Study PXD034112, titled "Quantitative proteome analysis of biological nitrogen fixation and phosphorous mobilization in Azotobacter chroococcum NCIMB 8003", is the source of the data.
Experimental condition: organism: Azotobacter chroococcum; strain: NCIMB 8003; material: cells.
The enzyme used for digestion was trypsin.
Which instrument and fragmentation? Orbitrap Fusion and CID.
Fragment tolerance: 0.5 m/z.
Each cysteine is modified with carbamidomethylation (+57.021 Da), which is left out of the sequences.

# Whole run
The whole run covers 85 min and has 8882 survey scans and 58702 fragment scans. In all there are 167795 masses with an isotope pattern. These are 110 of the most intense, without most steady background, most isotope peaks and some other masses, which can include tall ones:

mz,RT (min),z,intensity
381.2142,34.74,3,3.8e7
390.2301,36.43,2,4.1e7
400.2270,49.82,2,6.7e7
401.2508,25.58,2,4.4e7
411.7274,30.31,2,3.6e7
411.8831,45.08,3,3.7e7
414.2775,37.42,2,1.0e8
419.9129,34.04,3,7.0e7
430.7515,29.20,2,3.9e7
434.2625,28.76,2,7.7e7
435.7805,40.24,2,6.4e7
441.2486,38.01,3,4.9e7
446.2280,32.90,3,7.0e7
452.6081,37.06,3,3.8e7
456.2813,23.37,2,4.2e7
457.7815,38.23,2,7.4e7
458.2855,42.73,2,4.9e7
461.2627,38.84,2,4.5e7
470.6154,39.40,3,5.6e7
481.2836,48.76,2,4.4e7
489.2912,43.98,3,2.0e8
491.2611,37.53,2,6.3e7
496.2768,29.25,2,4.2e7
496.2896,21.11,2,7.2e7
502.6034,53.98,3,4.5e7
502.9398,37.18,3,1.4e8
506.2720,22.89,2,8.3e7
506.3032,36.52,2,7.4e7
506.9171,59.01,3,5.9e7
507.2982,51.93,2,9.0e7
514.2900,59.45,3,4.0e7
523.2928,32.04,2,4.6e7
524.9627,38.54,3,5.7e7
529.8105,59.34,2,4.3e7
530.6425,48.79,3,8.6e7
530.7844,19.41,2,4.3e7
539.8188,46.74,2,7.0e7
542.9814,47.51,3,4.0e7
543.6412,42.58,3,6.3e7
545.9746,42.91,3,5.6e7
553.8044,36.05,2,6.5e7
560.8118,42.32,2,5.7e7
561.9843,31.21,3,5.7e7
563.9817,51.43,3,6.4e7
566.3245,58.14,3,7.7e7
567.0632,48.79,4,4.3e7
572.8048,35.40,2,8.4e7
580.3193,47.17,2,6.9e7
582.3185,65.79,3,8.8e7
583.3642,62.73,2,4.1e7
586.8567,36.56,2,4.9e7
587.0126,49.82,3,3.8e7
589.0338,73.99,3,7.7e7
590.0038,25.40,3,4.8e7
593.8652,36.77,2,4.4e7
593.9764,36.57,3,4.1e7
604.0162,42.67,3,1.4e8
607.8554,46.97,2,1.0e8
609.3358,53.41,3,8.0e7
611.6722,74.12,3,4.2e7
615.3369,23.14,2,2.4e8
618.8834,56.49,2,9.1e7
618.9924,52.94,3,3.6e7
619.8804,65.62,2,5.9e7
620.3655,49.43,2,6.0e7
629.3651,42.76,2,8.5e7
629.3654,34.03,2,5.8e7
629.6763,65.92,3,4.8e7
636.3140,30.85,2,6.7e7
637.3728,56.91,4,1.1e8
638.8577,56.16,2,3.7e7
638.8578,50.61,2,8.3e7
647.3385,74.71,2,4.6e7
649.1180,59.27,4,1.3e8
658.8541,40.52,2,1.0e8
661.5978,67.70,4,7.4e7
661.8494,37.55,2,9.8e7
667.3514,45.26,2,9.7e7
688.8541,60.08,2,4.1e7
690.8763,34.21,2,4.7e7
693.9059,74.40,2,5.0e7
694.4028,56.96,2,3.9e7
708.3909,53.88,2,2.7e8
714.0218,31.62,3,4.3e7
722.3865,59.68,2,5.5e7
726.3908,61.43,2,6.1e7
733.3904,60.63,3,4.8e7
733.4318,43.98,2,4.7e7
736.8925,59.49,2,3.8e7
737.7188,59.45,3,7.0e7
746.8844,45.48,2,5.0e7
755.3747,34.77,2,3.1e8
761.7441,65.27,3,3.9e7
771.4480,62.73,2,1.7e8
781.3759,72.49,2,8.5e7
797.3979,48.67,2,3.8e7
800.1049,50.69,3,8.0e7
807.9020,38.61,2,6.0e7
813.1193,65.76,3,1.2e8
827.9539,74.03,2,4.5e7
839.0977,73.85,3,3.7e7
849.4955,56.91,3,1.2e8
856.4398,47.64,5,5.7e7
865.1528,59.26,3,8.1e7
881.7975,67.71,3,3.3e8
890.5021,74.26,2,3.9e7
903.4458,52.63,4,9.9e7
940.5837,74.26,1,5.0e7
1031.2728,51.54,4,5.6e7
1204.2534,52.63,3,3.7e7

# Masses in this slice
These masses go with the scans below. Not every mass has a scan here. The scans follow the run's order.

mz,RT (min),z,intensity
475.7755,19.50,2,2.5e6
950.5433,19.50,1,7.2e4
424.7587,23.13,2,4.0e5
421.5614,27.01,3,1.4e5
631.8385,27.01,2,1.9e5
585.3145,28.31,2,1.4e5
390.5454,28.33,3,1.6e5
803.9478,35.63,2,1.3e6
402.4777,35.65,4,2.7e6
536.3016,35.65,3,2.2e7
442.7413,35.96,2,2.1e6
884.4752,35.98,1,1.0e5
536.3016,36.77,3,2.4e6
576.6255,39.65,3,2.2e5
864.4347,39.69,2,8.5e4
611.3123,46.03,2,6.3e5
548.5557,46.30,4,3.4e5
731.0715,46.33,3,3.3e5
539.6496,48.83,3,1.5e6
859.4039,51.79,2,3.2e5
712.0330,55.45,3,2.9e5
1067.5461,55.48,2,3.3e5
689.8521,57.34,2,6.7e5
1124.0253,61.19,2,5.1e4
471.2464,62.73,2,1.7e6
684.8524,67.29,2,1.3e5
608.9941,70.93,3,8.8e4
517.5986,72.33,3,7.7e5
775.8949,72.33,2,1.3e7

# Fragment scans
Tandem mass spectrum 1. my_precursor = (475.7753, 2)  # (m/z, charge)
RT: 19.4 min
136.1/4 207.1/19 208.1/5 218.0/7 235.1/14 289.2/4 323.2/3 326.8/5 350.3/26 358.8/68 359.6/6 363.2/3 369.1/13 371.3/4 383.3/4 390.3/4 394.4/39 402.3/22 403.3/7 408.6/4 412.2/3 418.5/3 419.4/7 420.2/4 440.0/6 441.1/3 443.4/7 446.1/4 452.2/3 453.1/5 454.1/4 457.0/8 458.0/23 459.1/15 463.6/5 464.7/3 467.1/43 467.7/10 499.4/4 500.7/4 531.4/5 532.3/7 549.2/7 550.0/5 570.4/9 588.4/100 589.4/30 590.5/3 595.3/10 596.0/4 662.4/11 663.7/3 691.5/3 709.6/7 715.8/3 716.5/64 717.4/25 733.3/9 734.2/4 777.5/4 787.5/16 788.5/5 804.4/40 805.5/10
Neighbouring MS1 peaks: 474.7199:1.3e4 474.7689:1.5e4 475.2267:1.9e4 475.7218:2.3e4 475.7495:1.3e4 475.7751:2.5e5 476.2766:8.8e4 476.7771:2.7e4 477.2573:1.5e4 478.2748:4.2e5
Peak identities:
| m/z | ion |
|---|---|
| 289.2 | y3 +AAK |
| 402.3 | y4 +L |
| 588.4 | y6 +GE |
| 716.5 | y7 +K |
| 358.8 | y7^2 |
| 787.5 | y8 +A |
| 394.4 | y8^2 |
| 235.1 | b2 +YA |
| 363.2 | b3 +K |
| 549.2 | b5 +GE |
| 662.4 | b6 +L |
| 733.3 | b7 +A |
| 804.4 | b8 +A |
| 570.4 | y6-H2O |
| 532.3 | b5-NH3 |
| 207.1 | a2 |
| 467.1 | precursor-H2O^2 |
| 467.7 | precursor-NH3^2 |
| 403.3 | y4+i |
| 589.4 | y6+i |
| 717.4 | y7+i |
| 734.2 | b7+i |
| 788.5 | y8+i |
| 805.5 | b8+i |
Leading candidate: YAKGELAAK, probability 99%

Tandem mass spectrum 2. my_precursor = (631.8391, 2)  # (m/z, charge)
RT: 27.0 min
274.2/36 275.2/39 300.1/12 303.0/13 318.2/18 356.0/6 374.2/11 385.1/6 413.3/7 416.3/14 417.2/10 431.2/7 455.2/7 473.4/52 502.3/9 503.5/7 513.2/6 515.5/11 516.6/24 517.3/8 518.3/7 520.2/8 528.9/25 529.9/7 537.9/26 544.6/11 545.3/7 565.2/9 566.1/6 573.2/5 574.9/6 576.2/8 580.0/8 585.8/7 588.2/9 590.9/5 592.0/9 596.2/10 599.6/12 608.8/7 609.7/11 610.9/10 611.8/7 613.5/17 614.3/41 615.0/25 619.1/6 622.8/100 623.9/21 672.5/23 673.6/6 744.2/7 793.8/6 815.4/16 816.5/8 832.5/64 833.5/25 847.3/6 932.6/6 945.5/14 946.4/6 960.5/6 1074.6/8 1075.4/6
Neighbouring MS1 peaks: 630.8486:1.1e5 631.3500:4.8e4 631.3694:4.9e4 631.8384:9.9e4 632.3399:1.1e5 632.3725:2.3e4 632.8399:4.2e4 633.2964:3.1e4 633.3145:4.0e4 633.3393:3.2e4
Peak identities:
| m/z | ion |
|---|---|
| 416.3 | y3 +LKR |
| 672.5 | y5 +QQ |
| 832.5 | y6 +C |
| 945.5 | y7 +I |
| 473.4 | y7^2 |
| 1074.6 | y8 +E |
| 537.9 | y8^2 |
| 318.2 | b3 +STE |
| 431.2 | b4 +I |
| 847.3 | b7 +CQQ |
| 960.5 | b8 +L |
| 815.4 | y6-NH3 |
| 528.9 | y8-H2O^2 |
| 300.1 | b3-H2O |
| 413.3 | b4-H2O |
| 573.2 | b5-H2O |
| 932.6 | a8 |
| 622.8 | precursor-H2O^2 |
| 673.6 | y5+i |
| 816.5 | y6-NH3+i |
| 833.5 | y6+i |
| 946.4 | y7+i |
| 1075.4 | y8+i |
Leading candidate: STEICQQLKR, probability 99%

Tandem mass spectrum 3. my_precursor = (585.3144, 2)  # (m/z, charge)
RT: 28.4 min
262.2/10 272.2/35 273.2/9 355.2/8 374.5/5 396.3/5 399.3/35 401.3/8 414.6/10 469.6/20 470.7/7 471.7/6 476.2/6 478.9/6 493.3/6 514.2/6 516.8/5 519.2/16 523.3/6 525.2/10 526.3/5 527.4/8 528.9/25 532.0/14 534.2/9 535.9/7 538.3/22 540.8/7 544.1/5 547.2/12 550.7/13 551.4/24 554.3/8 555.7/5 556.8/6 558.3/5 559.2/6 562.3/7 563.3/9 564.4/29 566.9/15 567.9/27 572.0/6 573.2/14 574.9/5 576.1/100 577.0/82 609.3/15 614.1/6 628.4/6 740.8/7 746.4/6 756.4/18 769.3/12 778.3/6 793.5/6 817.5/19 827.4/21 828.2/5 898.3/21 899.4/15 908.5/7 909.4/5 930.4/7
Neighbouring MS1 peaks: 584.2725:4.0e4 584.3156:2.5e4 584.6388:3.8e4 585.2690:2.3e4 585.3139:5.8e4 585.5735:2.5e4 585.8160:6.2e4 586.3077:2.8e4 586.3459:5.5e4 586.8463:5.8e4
Peak identities:
| m/z | ion |
|---|---|
| 272.2 | y2 +PR |
| 401.3 | y3 +E |
| 538.3 | y4 +H |
| 609.3 | y5 +A |
| 756.4 | y6 +F |
| 827.4 | y7 +A |
| 528.9 | y9^2 +TQ |
| 769.3 | b7 |
| 396.3 | b4-H2O |
| 576.1 | precursor-H2O^2 |
| 828.2 | y7+i |
Leading candidate: LTQAFAHEPR, probability 95% / ITQAFAHEPR, probability 5%

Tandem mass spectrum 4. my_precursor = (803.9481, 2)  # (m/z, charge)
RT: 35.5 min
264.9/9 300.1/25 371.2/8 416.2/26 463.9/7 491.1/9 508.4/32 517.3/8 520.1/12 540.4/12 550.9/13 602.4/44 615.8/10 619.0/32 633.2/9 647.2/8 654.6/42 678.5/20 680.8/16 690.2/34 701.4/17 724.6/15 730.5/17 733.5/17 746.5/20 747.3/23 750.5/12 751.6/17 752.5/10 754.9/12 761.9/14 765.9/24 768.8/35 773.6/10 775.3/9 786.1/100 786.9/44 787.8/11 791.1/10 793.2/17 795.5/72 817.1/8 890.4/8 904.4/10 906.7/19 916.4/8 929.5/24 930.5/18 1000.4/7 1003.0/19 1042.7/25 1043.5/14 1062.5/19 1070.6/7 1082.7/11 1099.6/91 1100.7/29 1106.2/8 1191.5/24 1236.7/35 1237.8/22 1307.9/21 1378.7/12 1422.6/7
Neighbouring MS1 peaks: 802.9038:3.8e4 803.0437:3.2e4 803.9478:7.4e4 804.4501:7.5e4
Peak identities:
| m/z | ion |
|---|---|
| 416.2 | y3 +KLR |
| 602.4 | y5 +GE |
| 701.4 | y6 +V |
| 929.5 | y8 +EV |
| 1042.7 | y9 +I |
| 1099.6 | y10 +G |
| 1236.7 | y11 +H |
| 619.0 | y11^2 |
| 654.6 | y12^2 +A |
| 1378.7 | y13 +A |
| 690.2 | y13^2 |
| 300.1 | b3 +NNA |
| 371.2 | b4 +A |
| 508.4 | b5 +H |
| 1062.5 | b11 |
| 1191.5 | b12 +E |
| 930.5 | y8+i |
| 1100.7 | y10+i |
| 1237.8 | y11+i |
Leading candidate: NNAAHGIEVVGEKLR, probability 99%

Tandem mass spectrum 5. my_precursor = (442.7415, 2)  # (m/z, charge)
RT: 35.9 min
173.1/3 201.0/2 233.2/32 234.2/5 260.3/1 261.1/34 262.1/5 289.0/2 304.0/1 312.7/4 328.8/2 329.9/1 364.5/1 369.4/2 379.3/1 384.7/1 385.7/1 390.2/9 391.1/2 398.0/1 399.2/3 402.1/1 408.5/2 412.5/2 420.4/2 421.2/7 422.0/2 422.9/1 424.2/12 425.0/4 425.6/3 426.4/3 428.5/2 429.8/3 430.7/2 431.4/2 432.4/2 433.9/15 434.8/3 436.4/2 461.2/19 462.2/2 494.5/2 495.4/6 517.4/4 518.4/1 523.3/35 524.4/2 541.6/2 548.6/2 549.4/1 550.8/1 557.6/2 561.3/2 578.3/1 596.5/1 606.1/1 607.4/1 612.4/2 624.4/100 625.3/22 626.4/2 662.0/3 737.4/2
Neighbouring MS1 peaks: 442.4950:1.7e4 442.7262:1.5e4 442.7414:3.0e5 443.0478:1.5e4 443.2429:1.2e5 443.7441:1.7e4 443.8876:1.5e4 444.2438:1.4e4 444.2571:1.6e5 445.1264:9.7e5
Peak identities:
| m/z | ion |
|---|---|
| 289.0 | y2 +NR |
| 390.2 | y3 +T |
| 461.2 | y4 +A |
| 624.4 | y5 +Y |
| 312.7 | y5^2 |
| 261.1 | b2 +FL |
| 424.2 | b3 +Y |
| 495.4 | b4 +A |
| 233.2 | a2 |
| 433.9 | precursor-H2O^2 |
| 391.1 | y3+i |
| 425.0 | b3+i |
| 462.2 | y4+i |
| 625.3 | y5+i |
Leading candidate: FLYATNR, probability 98%

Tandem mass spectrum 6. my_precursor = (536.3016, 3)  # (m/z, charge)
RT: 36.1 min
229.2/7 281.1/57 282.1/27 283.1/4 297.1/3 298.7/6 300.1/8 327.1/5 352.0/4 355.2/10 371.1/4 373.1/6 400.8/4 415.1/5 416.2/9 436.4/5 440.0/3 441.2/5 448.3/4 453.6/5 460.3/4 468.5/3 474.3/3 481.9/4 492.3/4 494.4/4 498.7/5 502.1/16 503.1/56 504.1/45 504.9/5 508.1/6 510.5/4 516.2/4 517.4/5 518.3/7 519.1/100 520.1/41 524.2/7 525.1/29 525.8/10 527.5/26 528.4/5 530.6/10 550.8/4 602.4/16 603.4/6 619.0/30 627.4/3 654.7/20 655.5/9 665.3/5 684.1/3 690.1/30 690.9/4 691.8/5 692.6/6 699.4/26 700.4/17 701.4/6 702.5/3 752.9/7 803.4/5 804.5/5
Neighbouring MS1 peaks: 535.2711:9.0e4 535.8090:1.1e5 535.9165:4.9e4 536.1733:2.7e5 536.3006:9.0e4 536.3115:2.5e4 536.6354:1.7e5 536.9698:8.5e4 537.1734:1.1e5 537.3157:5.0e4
Same neutral mass as scan 4, in a different charge state. Shared peaks include scan 4's b3, b4, b5, y3, y5, y11^2, y12^2 and y13^2.
Peak identities:
| m/z | ion |
|---|---|
| 416.2 | y3 +KLR |
| 602.4 | y5 +GE |
| 619.0 | y11^2 |
| 654.7 | y12^2 +A |
| 690.1 | y13^2 +A |
| 229.2 | b2 +NN |
| 300.1 | b3 +A |
| 371.1 | b4 +A |
| 508.1 | b5 +H |
| 503.1 | b10^2 |
| 527.5 | y4-H2O |
| 530.6 | precursor-H2O^3 |
| 603.4 | y5+i |
Leading candidate: NNAAHGIEVVGEKLR, probability 99%

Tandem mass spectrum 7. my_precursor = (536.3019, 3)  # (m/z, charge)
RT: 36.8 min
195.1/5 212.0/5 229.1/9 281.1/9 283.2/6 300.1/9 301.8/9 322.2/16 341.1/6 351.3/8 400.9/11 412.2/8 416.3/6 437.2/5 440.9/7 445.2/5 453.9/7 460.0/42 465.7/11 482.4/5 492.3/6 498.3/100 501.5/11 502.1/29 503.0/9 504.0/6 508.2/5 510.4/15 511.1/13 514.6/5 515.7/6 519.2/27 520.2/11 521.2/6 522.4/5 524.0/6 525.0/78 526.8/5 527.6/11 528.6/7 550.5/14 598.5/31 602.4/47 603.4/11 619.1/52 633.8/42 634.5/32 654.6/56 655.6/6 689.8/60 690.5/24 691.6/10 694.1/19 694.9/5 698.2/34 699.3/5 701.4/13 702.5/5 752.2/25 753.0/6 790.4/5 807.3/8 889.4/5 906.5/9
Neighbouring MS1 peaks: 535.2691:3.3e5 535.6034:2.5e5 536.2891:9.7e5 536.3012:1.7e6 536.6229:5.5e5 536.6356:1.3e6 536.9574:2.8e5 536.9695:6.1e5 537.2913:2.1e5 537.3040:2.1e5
The same precursor as scan 6. Shared peaks include that scan's b2, b3, b5, y3, y5, y11^2, y12^2 and y13^2.
Peak identities:
| m/z | ion |
|---|---|
| 416.3 | y3 +KLR |
| 602.4 | y5 +GE |
| 301.8 | y5^2 |
| 701.4 | y6 +V |
| 351.3 | y6^2 |
| 400.9 | y7^2 +V |
| 465.7 | y8^2 +E |
| 550.5 | y10^2 +GI |
| 619.1 | y11^2 +H |
| 654.6 | y12^2 +A |
| 689.8 | y13^2 +A |
| 498.3 | y14^3 +N |
| 229.1 | b2 +NN |
| 300.1 | b3 +A |
| 508.2 | b5 +AH |
| 807.3 | b8 +GIE |
| 906.5 | b9 +V |
| 453.9 | b9^2 |
| 212.0 | b2-NH3 |
| 603.4 | y5+i |
| 702.5 | y6+i |
Leading candidate: NNAAHGIEVVGEKLR, probability 99%

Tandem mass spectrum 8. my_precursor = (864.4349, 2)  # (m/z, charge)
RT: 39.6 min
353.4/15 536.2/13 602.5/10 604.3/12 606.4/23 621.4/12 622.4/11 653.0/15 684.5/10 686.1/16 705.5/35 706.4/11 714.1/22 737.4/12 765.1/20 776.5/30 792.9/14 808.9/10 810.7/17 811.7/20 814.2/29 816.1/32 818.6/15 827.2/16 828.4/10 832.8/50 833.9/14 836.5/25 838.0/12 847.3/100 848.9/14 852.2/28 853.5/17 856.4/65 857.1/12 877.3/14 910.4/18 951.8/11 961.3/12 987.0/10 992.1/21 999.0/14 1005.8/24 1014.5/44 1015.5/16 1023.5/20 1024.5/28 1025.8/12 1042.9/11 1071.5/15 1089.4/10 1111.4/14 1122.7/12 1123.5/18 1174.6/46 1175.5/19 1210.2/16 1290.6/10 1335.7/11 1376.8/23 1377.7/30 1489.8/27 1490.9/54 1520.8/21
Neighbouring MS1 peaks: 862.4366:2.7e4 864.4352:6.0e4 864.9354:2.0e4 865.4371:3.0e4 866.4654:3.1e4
Peak identities:
| m/z | ion |
|---|---|
| 606.4 | y5 |
| 705.5 | y6 +V |
| 818.6 | y7 +L |
| 1014.5 | y9 +PV |
| 1174.6 | y10 +C |
| 1376.8 | y12 +SD |
| 1489.8 | y13 +L |
| 814.2 | y14^2 +H |
| 910.4 | b8 |
| 1023.5 | b9 +L |
| 1122.7 | b10 +V |
| 536.2 | b5-H2O |
| 706.4 | y6+i |
| 1015.5 | y9+i |
| 1175.5 | y10+i |
Leading candidate: THLSDCPVLVTESNR, probability 99%

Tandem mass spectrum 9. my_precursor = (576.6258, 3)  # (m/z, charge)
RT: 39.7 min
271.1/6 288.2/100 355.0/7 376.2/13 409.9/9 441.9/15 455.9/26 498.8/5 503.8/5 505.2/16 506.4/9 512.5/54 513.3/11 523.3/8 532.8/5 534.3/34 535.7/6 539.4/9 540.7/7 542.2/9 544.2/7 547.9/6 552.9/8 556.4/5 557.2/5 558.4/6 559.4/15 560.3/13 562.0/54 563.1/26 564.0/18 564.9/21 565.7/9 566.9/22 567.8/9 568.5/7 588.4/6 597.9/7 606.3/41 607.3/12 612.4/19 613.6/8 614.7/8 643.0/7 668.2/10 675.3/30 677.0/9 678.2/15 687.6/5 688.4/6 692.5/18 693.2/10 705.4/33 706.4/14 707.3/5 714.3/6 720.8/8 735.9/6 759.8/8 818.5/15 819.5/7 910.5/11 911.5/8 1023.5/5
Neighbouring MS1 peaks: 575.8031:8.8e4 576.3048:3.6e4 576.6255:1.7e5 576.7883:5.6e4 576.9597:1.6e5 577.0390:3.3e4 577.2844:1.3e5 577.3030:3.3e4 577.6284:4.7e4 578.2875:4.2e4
Same neutral mass as scan 8, at another charge and at about the same time. Shared peaks include scan 8's b8, b9, y5, y6 and y7.
Peak identities:
| m/z | ion |
|---|---|
| 376.2 | y3 +SNR |
| 505.2 | y4 +E |
| 606.3 | y5 +T |
| 705.4 | y6 +V |
| 818.5 | y7 +L |
| 409.9 | y7^2 |
| 714.3 | b6 |
| 910.5 | b8 +PV |
| 455.9 | b8^2 |
| 1023.5 | b9 +L |
| 512.5 | b9^2 |
| 562.0 | b10^2 +V |
| 612.4 | b11^2 +T |
| 677.0 | b12^2 +E |
| 271.1 | y2-H2O |
| 688.4 | y6-NH3 |
| 498.8 | y9-H2O^2 |
| 552.9 | b10-H2O^2 |
| 607.3 | y5+i |
| 706.4 | y6+i |
| 819.5 | y7+i |
| 911.5 | b8+i |
Leading candidate: THLSDCPVLVTESNR, probability 99%

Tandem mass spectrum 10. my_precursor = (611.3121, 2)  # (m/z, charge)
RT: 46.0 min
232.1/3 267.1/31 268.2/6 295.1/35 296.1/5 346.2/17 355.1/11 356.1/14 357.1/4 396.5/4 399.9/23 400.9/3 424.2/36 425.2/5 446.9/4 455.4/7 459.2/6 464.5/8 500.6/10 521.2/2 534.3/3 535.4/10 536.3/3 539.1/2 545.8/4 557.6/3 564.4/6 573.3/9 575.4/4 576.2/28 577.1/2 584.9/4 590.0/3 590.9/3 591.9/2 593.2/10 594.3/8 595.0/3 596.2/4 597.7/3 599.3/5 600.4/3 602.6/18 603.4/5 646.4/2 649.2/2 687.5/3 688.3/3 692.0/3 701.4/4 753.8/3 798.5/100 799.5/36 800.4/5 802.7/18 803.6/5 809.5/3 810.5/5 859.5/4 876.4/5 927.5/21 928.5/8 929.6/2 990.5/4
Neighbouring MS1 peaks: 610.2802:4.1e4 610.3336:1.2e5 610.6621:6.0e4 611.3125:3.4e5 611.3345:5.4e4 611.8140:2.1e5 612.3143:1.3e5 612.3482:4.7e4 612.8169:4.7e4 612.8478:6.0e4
Peak identities:
| m/z | ion |
|---|---|
| 232.1 | y2 +GR |
| 346.2 | y3 +N |
| 459.2 | y4 +I |
| 573.3 | y5 +N |
| 701.4 | y6 +Q |
| 798.5 | y7 +P |
| 399.9 | y7^2 |
| 927.5 | y8 +E |
| 295.1 | b2 +FF |
| 424.2 | b3 +E |
| 521.2 | b4 +P |
| 649.2 | b5 +Q |
| 876.4 | b7 +NI |
| 990.5 | b8 +N |
| 859.5 | b7-NH3 |
| 267.1 | a2 |
| 602.6 | precursor-H2O^2 |
| 425.2 | b3+i |
| 799.5 | y7+i |
| 928.5 | y8+i |
Leading candidate: FFEPQNINGR, probability 99%

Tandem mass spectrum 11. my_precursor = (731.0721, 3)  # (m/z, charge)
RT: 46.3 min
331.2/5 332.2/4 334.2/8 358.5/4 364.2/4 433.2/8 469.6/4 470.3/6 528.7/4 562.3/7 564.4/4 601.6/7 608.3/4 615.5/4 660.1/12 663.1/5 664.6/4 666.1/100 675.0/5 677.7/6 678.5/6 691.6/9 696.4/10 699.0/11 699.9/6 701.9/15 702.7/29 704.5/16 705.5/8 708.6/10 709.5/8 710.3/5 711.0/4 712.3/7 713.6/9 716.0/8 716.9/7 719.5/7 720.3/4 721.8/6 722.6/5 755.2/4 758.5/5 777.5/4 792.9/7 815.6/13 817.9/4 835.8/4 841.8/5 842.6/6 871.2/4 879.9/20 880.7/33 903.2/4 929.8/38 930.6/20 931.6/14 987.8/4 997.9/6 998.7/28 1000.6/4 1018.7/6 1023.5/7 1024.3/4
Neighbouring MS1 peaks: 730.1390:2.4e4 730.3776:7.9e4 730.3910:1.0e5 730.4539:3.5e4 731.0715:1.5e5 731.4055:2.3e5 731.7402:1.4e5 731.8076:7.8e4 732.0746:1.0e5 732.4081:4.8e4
Peak identities:
| m/z | ion |
|---|---|
| 331.2 | y3 +LAK |
| 708.6 | y13^2 |
| 815.6 | y15^2 +TL |
| 879.9 | y16^2 +E |
| 929.8 | y17^2 +V |
| 666.1 | y18^3 +H |
| 699.0 | y19^3 +V |
| 334.2 | b3 +PVH |
| 433.2 | b4 +V |
| 562.3 | b5 +E |
Leading candidate: PVHVETLTTASPQDRLDLAK, probability 99%

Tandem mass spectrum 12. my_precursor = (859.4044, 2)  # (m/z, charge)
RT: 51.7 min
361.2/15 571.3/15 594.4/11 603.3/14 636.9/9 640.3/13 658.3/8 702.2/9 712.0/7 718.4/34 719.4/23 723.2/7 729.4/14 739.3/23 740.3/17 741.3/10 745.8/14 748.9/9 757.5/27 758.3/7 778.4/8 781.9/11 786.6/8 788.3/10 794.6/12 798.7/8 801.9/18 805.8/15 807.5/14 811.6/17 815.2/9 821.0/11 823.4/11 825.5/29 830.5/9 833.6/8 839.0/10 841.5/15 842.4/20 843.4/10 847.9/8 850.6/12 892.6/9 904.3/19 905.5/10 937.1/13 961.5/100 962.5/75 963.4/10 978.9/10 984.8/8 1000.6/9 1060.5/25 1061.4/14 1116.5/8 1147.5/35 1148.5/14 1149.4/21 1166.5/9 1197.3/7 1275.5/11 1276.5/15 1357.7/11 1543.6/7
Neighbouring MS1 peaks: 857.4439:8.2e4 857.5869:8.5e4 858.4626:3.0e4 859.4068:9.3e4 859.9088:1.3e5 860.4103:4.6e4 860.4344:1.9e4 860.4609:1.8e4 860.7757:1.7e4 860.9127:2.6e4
Peak identities:
| m/z | ion |
|---|---|
| 361.2 | y3 +GER |
| 603.3 | y5 +EL |
| 718.4 | y6 +D |
| 961.5 | y8 +GW |
| 1060.5 | y9 +V |
| 1147.5 | y10 +S |
| 1275.5 | y11 +Q |
| 571.3 | b6 |
| 658.3 | b7 +S |
| 757.5 | b8 +V |
| 1357.7 | b13 |
| 1543.6 | b15 +GE |
| 640.3 | b7-H2O |
| 729.4 | a8 |
| 850.6 | precursor-H2O^2 |
| 962.5 | y8+i |
| 1061.4 | y9+i |
| 1148.5 | y10+i |
Leading candidate: AGGEQQSVGWDELGER, probability 99%

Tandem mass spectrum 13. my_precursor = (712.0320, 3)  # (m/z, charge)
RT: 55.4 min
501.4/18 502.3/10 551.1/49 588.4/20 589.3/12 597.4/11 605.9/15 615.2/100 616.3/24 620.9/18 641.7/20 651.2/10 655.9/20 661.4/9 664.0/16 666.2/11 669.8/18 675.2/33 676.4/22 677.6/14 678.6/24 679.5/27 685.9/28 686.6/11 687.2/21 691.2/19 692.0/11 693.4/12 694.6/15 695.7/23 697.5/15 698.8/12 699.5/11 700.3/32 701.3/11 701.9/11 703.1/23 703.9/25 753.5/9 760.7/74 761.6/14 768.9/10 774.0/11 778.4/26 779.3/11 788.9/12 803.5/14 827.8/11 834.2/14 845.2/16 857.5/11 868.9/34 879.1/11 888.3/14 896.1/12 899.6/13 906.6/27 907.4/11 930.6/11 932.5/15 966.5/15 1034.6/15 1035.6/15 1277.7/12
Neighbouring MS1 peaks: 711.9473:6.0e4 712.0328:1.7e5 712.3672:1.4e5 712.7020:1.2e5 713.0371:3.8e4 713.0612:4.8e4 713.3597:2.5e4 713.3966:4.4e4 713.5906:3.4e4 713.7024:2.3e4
Peak identities:
| m/z | ion |
|---|---|
| 501.4 | y5 |
| 588.4 | y6 +S |
| 675.2 | y7 +S |
| 803.5 | y8 +Q |
| 932.5 | y9 +E |
| 551.1 | y11^2 +PA |
| 760.7 | y14^2 +YQQ |
| 834.2 | y15^2 +F |
| 778.4 | b7 |
| 906.6 | b8 +Q |
| 1034.6 | b9 +Q |
| 774.0 | b14^2 |
| 597.4 | b6-H2O |
| 615.2 | b6 or y12^2 |
| 779.3 | b7+i |
| 907.4 | b8+i |
Leading candidate: IADPAFYQQPAEQSSAALAR, probability 99%

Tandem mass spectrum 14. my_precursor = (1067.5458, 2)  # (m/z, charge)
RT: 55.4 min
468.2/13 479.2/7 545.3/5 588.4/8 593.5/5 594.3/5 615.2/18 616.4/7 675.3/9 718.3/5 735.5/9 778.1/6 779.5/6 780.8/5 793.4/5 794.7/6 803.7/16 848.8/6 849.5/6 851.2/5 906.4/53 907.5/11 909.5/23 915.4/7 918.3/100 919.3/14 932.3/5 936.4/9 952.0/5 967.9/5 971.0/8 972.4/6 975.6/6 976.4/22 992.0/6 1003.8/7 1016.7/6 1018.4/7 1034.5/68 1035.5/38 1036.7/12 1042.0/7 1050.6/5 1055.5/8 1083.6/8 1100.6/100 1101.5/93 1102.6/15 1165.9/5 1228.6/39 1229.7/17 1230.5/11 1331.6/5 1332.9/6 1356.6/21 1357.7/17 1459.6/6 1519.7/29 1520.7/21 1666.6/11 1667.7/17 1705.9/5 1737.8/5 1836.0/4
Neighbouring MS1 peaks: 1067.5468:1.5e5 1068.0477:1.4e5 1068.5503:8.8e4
The same neutral mass as scan 13, in a different charge state and at about the same time. Shared peaks include that scan's b8, b9, y6, y7 and y9.
Peak identities:
| m/z | ion |
|---|---|
| 588.4 | y6 |
| 675.3 | y7 +S |
| 932.3 | y9 +EQ |
| 1100.6 | y11 +PA |
| 1228.6 | y12 +Q |
| 1356.6 | y13 +Q |
| 1519.7 | y14 +Y |
| 1666.6 | y15 +F |
| 1737.8 | y16 +A |
| 918.3 | y17^2 +P |
| 975.6 | y18^2 +D |
| 468.2 | b5 |
| 615.2 | b6 +F |
| 906.4 | b8 +YQ |
| 1034.5 | b9 +Q |
| 1331.6 | b12 +PAE |
| 1459.6 | b13 +Q |
| 915.4 | y9-NH3 |
| 616.4 | b6+i |
| 907.5 | b8+i |
| 1035.5 | b9+i |
| 1229.7 | y12+i |
| 1357.7 | y13+i |
| 1520.7 | y14+i |
Leading candidate: IADPAFYQQPAEQSSAALAR, probability 99%

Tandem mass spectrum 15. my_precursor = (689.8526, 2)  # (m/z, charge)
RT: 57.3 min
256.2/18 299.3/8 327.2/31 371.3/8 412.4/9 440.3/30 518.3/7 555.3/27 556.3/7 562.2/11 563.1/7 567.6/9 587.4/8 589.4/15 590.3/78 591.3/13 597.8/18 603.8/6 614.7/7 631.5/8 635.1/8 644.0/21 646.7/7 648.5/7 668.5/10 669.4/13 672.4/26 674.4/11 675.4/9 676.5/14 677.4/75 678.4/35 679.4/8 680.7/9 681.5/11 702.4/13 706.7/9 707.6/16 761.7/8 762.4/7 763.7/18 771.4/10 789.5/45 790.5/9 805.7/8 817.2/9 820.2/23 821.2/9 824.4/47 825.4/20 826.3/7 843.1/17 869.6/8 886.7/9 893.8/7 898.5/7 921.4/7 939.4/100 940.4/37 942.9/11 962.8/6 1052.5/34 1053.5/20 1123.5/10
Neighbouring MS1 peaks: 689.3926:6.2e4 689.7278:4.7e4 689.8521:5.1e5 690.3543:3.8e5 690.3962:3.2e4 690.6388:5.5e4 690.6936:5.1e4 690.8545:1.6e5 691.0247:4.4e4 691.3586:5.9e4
Peak identities:
| m/z | ion |
|---|---|
| 590.3 | y5 |
| 677.4 | y6 +S |
| 824.4 | y7 +F |
| 939.4 | y8 +D |
| 1052.5 | y9 +I |
| 1123.5 | y10 +A |
| 562.2 | y10^2 |
| 597.8 | y11^2 +A |
| 256.2 | b3 +ALA |
| 327.2 | b4 +A |
| 440.3 | b5 +I |
| 555.3 | b6 +D |
| 702.4 | b7 +F |
| 789.5 | b8 +S |
| 921.4 | y8-H2O |
| 771.4 | b8-H2O |
| 299.3 | a4 |
| 412.4 | a5 |
| 674.4 | a7 |
| 680.7 | precursor-H2O^2 |
| 556.3 | b6+i |
| 591.3 | y5+i |
| 678.4 | y6+i |
| 790.5 | b8+i |
| 825.4 | y7+i |
| 940.4 | y8+i |
| 1053.5 | y9+i |
Leading candidate: ALAAIDFSPCASR, probability 99%

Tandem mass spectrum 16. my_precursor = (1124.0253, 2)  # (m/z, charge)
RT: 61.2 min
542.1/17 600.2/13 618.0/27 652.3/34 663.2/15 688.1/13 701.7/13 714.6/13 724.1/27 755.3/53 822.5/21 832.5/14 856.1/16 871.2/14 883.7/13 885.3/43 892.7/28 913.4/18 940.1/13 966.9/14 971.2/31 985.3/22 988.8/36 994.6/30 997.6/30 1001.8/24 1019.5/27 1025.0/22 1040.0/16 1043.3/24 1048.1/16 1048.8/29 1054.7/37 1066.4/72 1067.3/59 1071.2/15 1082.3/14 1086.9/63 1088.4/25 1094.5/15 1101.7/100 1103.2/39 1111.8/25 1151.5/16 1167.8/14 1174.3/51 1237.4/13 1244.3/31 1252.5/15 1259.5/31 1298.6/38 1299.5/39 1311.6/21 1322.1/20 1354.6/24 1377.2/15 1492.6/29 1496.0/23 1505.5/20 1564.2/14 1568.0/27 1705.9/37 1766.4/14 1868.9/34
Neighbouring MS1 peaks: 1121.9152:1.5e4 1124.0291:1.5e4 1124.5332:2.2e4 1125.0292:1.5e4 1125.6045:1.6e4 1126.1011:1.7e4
Peak identities:
| m/z | ion |
|---|---|
| 755.3 | y6 |
| 1298.6 | y11 |
| 892.7 | y16^2 |
| 1066.4 | y20^2 |
| 1492.6 | b15 |
| 663.2 | b7-NH3 |
| 832.5 | b9-H2O |
| 1094.5 | b11-H2O |
| 1151.5 | b12-H2O |
| 1299.5 | y11+i |
Leading candidate: DYAGGTDLGVYGAHDNVYFGR, probability 90%

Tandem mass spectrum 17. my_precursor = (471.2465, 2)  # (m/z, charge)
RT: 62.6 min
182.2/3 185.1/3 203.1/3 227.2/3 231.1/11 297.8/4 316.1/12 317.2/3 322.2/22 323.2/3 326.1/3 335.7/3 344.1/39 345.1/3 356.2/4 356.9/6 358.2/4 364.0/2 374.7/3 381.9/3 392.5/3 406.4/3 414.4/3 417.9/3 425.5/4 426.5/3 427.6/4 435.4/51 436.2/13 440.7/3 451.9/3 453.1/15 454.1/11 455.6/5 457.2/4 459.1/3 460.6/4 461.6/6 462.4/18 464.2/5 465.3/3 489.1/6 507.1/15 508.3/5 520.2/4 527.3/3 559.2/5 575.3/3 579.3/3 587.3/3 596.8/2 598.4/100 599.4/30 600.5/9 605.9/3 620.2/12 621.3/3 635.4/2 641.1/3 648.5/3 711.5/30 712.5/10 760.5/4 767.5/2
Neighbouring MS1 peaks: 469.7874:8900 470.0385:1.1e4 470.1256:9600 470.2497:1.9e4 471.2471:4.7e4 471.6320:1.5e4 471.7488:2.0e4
Peak identities:
| m/z | ion |
|---|---|
| 322.2 | y2 +FR |
| 435.4 | y3 +L |
| 598.4 | y4 +Y |
| 711.5 | y5 +I |
| 231.1 | b2 +DD |
| 344.1 | b3 +I |
| 507.1 | b4 +Y |
| 620.2 | b5 +L |
| 767.5 | b6 +F |
| 326.1 | b3-H2O |
| 203.1 | a2 |
| 316.1 | a3 |
| 462.4 | precursor-H2O^2 |
| 436.2 | y3+i |
| 508.3 | b4+i |
| 599.4 | y4+i |
| 621.3 | b5+i |
| 712.5 | y5+i |
Leading candidate: DDIYLFR, probability 98%

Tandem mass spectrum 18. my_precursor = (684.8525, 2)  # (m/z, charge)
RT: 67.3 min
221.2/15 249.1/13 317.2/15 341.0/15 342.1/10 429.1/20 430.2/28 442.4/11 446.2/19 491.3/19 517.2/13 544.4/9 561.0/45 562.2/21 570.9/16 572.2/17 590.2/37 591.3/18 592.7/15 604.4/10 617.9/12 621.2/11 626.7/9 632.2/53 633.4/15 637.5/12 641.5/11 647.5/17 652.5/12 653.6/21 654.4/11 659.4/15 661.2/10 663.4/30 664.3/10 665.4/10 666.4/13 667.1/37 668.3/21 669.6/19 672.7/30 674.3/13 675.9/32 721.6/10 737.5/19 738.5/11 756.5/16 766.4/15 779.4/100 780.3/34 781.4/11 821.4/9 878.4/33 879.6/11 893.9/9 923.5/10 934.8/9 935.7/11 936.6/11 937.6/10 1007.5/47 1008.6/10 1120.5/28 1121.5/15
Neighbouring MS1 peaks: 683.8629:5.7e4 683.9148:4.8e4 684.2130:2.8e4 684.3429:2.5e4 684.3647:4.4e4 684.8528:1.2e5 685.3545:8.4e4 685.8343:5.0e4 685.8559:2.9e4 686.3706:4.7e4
Peak identities:
| m/z | ion |
|---|---|
| 317.2 | y3 +AAR |
| 446.2 | y4 +E |
| 517.2 | y5 +A |
| 632.2 | y6 +D |
| 779.4 | y7 +F |
| 878.4 | y8 +V |
| 1007.5 | y9 +E |
| 1120.5 | y10 +I |
| 561.0 | y10^2 |
| 249.1 | b2 +TF |
| 491.3 | b4 +IE |
| 590.2 | b5 +V |
| 737.5 | b6 +F |
| 923.5 | b8 +DA |
| 572.2 | b5-H2O |
| 221.2 | a2 |
| 675.9 | precursor-H2O^2 |
| 591.3 | b5+i |
| 633.4 | y6+i |
| 738.5 | b6+i |
| 780.3 | y7+i |
| 879.6 | y8+i |
| 1008.6 | y9+i |
| 1121.5 | y10+i |
Leading candidate: TFIEVFDAEAAR, probability 99%

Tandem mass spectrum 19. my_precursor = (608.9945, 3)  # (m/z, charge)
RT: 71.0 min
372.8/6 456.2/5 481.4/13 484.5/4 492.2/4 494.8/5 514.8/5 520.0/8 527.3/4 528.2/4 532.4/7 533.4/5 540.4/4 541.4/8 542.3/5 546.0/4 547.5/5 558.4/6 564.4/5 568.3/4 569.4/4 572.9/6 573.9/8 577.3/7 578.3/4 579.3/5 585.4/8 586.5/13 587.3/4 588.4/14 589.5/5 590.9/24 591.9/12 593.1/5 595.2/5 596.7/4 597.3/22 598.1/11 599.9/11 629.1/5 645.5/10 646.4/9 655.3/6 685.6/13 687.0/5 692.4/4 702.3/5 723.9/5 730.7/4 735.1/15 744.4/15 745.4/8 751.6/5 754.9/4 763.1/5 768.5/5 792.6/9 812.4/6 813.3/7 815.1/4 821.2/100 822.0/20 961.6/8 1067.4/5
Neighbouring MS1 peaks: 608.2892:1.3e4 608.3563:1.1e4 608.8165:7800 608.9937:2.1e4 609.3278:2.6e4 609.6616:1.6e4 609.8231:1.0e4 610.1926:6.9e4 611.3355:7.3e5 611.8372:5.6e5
Peak identities:
| m/z | ion |
|---|---|
| 597.3 | y4 |
| 744.4 | y5 +F |
| 685.6 | y10^2 |
| 735.1 | y11^2 +V |
| 792.6 | y12^2 +D |
| 821.2 | y13^2 +G |
| 585.4 | y14^3 +I |
| 456.2 | b5 |
| 569.4 | b6 +L |
| 541.4 | b10^2 |
| 745.4 | y5+i |
Leading candidate: AIGDVLRDQLFFM[+15.9949]QR, probability 99%

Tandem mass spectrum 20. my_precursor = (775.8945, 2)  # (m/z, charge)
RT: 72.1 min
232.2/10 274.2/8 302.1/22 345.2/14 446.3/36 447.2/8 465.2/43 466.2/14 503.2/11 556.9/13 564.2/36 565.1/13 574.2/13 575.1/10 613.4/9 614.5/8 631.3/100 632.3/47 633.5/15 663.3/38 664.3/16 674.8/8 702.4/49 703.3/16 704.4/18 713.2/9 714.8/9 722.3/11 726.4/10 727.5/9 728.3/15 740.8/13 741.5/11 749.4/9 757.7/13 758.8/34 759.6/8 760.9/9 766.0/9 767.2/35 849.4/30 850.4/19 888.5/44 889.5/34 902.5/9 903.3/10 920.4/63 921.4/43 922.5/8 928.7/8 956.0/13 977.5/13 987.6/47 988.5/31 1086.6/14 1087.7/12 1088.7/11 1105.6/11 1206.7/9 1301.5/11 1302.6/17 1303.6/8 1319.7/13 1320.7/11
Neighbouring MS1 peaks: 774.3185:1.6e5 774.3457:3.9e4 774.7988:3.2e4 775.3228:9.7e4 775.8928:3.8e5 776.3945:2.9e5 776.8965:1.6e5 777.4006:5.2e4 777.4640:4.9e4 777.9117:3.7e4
Peak identities:
| m/z | ion |
|---|---|
| 232.2 | y2 +GR |
| 345.2 | y3 +L |
| 446.3 | y4 +T |
| 574.2 | y5 +Q |
| 631.3 | y6 +G |
| 702.4 | y7 +A |
| 888.5 | y9 +DA |
| 987.6 | y10 +V |
| 1086.6 | y11 +V |
| 302.1 | b2 +DW |
| 465.2 | b3 +Y |
| 564.2 | b4 +V |
| 663.3 | b5 +V |
| 849.4 | b7 +DA |
| 920.4 | b8 +A |
| 977.5 | b9 +G |
| 1105.6 | b10 +Q |
| 1319.7 | b12 +TL |
| 613.4 | y6-H2O |
| 902.5 | b8-H2O |
| 1301.5 | b12-H2O |
| 1302.6 | b12-NH3 |
| 274.2 | a2 |
| 767.2 | precursor-H2O^2 |
| 466.2 | b3+i |
| 565.1 | b4+i |
| 632.3 | y6+i |
| 664.3 | b5+i |
| 703.3 | y7+i |
| 850.4 | b7+i |
| 921.4 | b8+i |
| 988.5 | y10+i |
| 1303.6 | b12-NH3+i |
| 1320.7 | b12+i |
Leading candidate: DWYVVDAAGQTLGR, probability 99%

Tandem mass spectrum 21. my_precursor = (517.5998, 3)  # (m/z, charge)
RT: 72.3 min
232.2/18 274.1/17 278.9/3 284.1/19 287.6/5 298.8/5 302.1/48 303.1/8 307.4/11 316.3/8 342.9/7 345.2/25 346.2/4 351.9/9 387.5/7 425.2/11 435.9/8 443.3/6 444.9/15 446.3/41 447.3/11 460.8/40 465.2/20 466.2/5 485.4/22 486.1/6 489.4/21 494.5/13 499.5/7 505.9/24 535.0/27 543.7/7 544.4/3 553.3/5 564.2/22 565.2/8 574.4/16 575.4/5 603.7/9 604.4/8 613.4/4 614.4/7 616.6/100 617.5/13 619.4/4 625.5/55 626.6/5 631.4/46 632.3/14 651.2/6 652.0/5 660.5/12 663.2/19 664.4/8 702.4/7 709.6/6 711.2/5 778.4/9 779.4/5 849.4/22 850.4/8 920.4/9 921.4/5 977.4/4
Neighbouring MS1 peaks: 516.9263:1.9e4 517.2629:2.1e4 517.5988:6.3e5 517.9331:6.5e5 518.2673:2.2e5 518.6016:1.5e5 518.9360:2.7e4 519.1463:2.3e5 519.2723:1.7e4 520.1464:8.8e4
The same neutral mass as scan 20, in a different charge state and at about the same time. Recurring here: scan 20's b8, b9, y2, y3, y4, y5, y6 and y7.
Peak identities:
| m/z | ion |
|---|---|
| 232.2 | y2 +GR |
| 345.2 | y3 +L |
| 446.3 | y4 +T |
| 574.4 | y5 +Q |
| 631.4 | y6 +G |
| 316.3 | y6^2 |
| 702.4 | y7 +A |
| 351.9 | y7^2 |
| 444.9 | y9^2 +DA |
| 494.5 | y10^2 +V |
| 625.5 | y12^2 +YV |
| 302.1 | b2 +DW |
| 465.2 | b3 +Y |
| 564.2 | b4 +V |
| 663.2 | b5 +V |
| 778.4 | b6 +D |
| 849.4 | b7 +A |
| 425.2 | b7^2 |
| 920.4 | b8 +A |
| 460.8 | b8^2 |
| 977.4 | b9 +G |
| 489.4 | b9^2 |
| 553.3 | b10^2 +Q |
| 603.7 | b11^2 +T |
| 660.5 | b12^2 +L |
| 613.4 | y6-H2O |
| 614.4 | y6-NH3 |
| 485.4 | y10-H2O^2 |
| 535.0 | y11-H2O^2 |
| 616.6 | y12-H2O^2 |
| 284.1 | b2-H2O |
| 274.1 | a2 |
| 447.3 | y4+i |
| 466.2 | b3+i |
| 565.2 | b4+i |
| 575.4 | y5+i |
| 632.3 | y6+i |
| 664.4 | b5+i |
| 779.4 | b6+i |
| 850.4 | b7+i |
| 921.4 | b8+i |
Leading candidate: DWYVVDAAGQTLGR, probability 99%

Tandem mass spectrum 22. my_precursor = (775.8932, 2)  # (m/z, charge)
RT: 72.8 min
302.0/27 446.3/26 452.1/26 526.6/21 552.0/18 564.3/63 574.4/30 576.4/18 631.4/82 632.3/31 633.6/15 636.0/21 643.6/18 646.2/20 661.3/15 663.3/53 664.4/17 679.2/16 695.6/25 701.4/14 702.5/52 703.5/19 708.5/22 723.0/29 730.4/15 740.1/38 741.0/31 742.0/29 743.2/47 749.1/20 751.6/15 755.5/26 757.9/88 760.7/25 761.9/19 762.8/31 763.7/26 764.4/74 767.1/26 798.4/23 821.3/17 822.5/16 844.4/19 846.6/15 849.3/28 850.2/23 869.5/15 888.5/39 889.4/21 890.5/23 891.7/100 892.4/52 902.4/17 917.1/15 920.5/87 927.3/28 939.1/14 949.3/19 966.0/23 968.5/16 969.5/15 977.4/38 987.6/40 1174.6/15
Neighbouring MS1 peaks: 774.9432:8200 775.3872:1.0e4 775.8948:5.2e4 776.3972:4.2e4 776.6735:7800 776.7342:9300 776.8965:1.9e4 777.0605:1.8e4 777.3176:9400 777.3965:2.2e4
The same precursor as scan 20. The peaks in common include that scan's b8, b9, y4, y5, y6, y7, y9 and y10.
Peak identities:
| m/z | ion |
|---|---|
| 446.3 | y4 |
| 574.4 | y5 +Q |
| 631.4 | y6 +G |
| 702.5 | y7 +A |
| 888.5 | y9 +DA |
| 987.6 | y10 +V |
| 302.0 | b2 +DW |
| 564.3 | b4 +YV |
| 663.3 | b5 +V |
| 849.3 | b7 +DA |
| 920.5 | b8 +A |
| 977.4 | b9 +G |
| 755.5 | y8-H2O |
| 902.4 | b8-H2O |
| 767.1 | precursor-H2O^2 |
| 632.3 | y6+i |
| 664.4 | b5+i |
| 703.5 | y7+i |
| 889.4 | y9+i |
Leading candidate: DWYVVDAAGQTLGR, probability 99%

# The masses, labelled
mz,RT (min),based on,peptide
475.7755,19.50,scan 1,YAKGELAAK
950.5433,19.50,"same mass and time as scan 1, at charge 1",YAKGELAAK
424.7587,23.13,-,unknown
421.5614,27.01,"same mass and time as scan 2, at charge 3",STEICQQLKR
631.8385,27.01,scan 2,STEICQQLKR
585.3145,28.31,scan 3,LTQAFAHEPR
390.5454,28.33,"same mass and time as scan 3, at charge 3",LTQAFAHEPR
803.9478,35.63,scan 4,NNAAHGIEVVGEKLR
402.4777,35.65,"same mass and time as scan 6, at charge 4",NNAAHGIEVVGEKLR
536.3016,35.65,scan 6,NNAAHGIEVVGEKLR
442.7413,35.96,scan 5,FLYATNR
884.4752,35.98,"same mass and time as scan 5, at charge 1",FLYATNR
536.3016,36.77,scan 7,NNAAHGIEVVGEKLR
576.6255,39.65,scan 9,THLSDCPVLVTESNR
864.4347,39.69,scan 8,THLSDCPVLVTESNR
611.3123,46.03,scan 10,FFEPQNINGR
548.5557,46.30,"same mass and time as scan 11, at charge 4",PVHVETLTTASPQDRLDLAK
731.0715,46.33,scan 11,PVHVETLTTASPQDRLDLAK
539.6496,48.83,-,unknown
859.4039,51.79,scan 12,AGGEQQSVGWDELGER
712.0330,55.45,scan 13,IADPAFYQQPAEQSSAALAR
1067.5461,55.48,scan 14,IADPAFYQQPAEQSSAALAR
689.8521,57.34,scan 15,ALAAIDFSPCASR
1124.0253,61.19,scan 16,DYAGGTDLGVYGAHDNVYFGR
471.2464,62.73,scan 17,DDIYLFR
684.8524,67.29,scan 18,TFIEVFDAEAAR
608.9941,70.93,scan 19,AIGDVLRDQLFFM[+15.9949]QR
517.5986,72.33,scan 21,DWYVVDAAGQTLGR
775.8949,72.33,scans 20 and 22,DWYVVDAAGQTLGR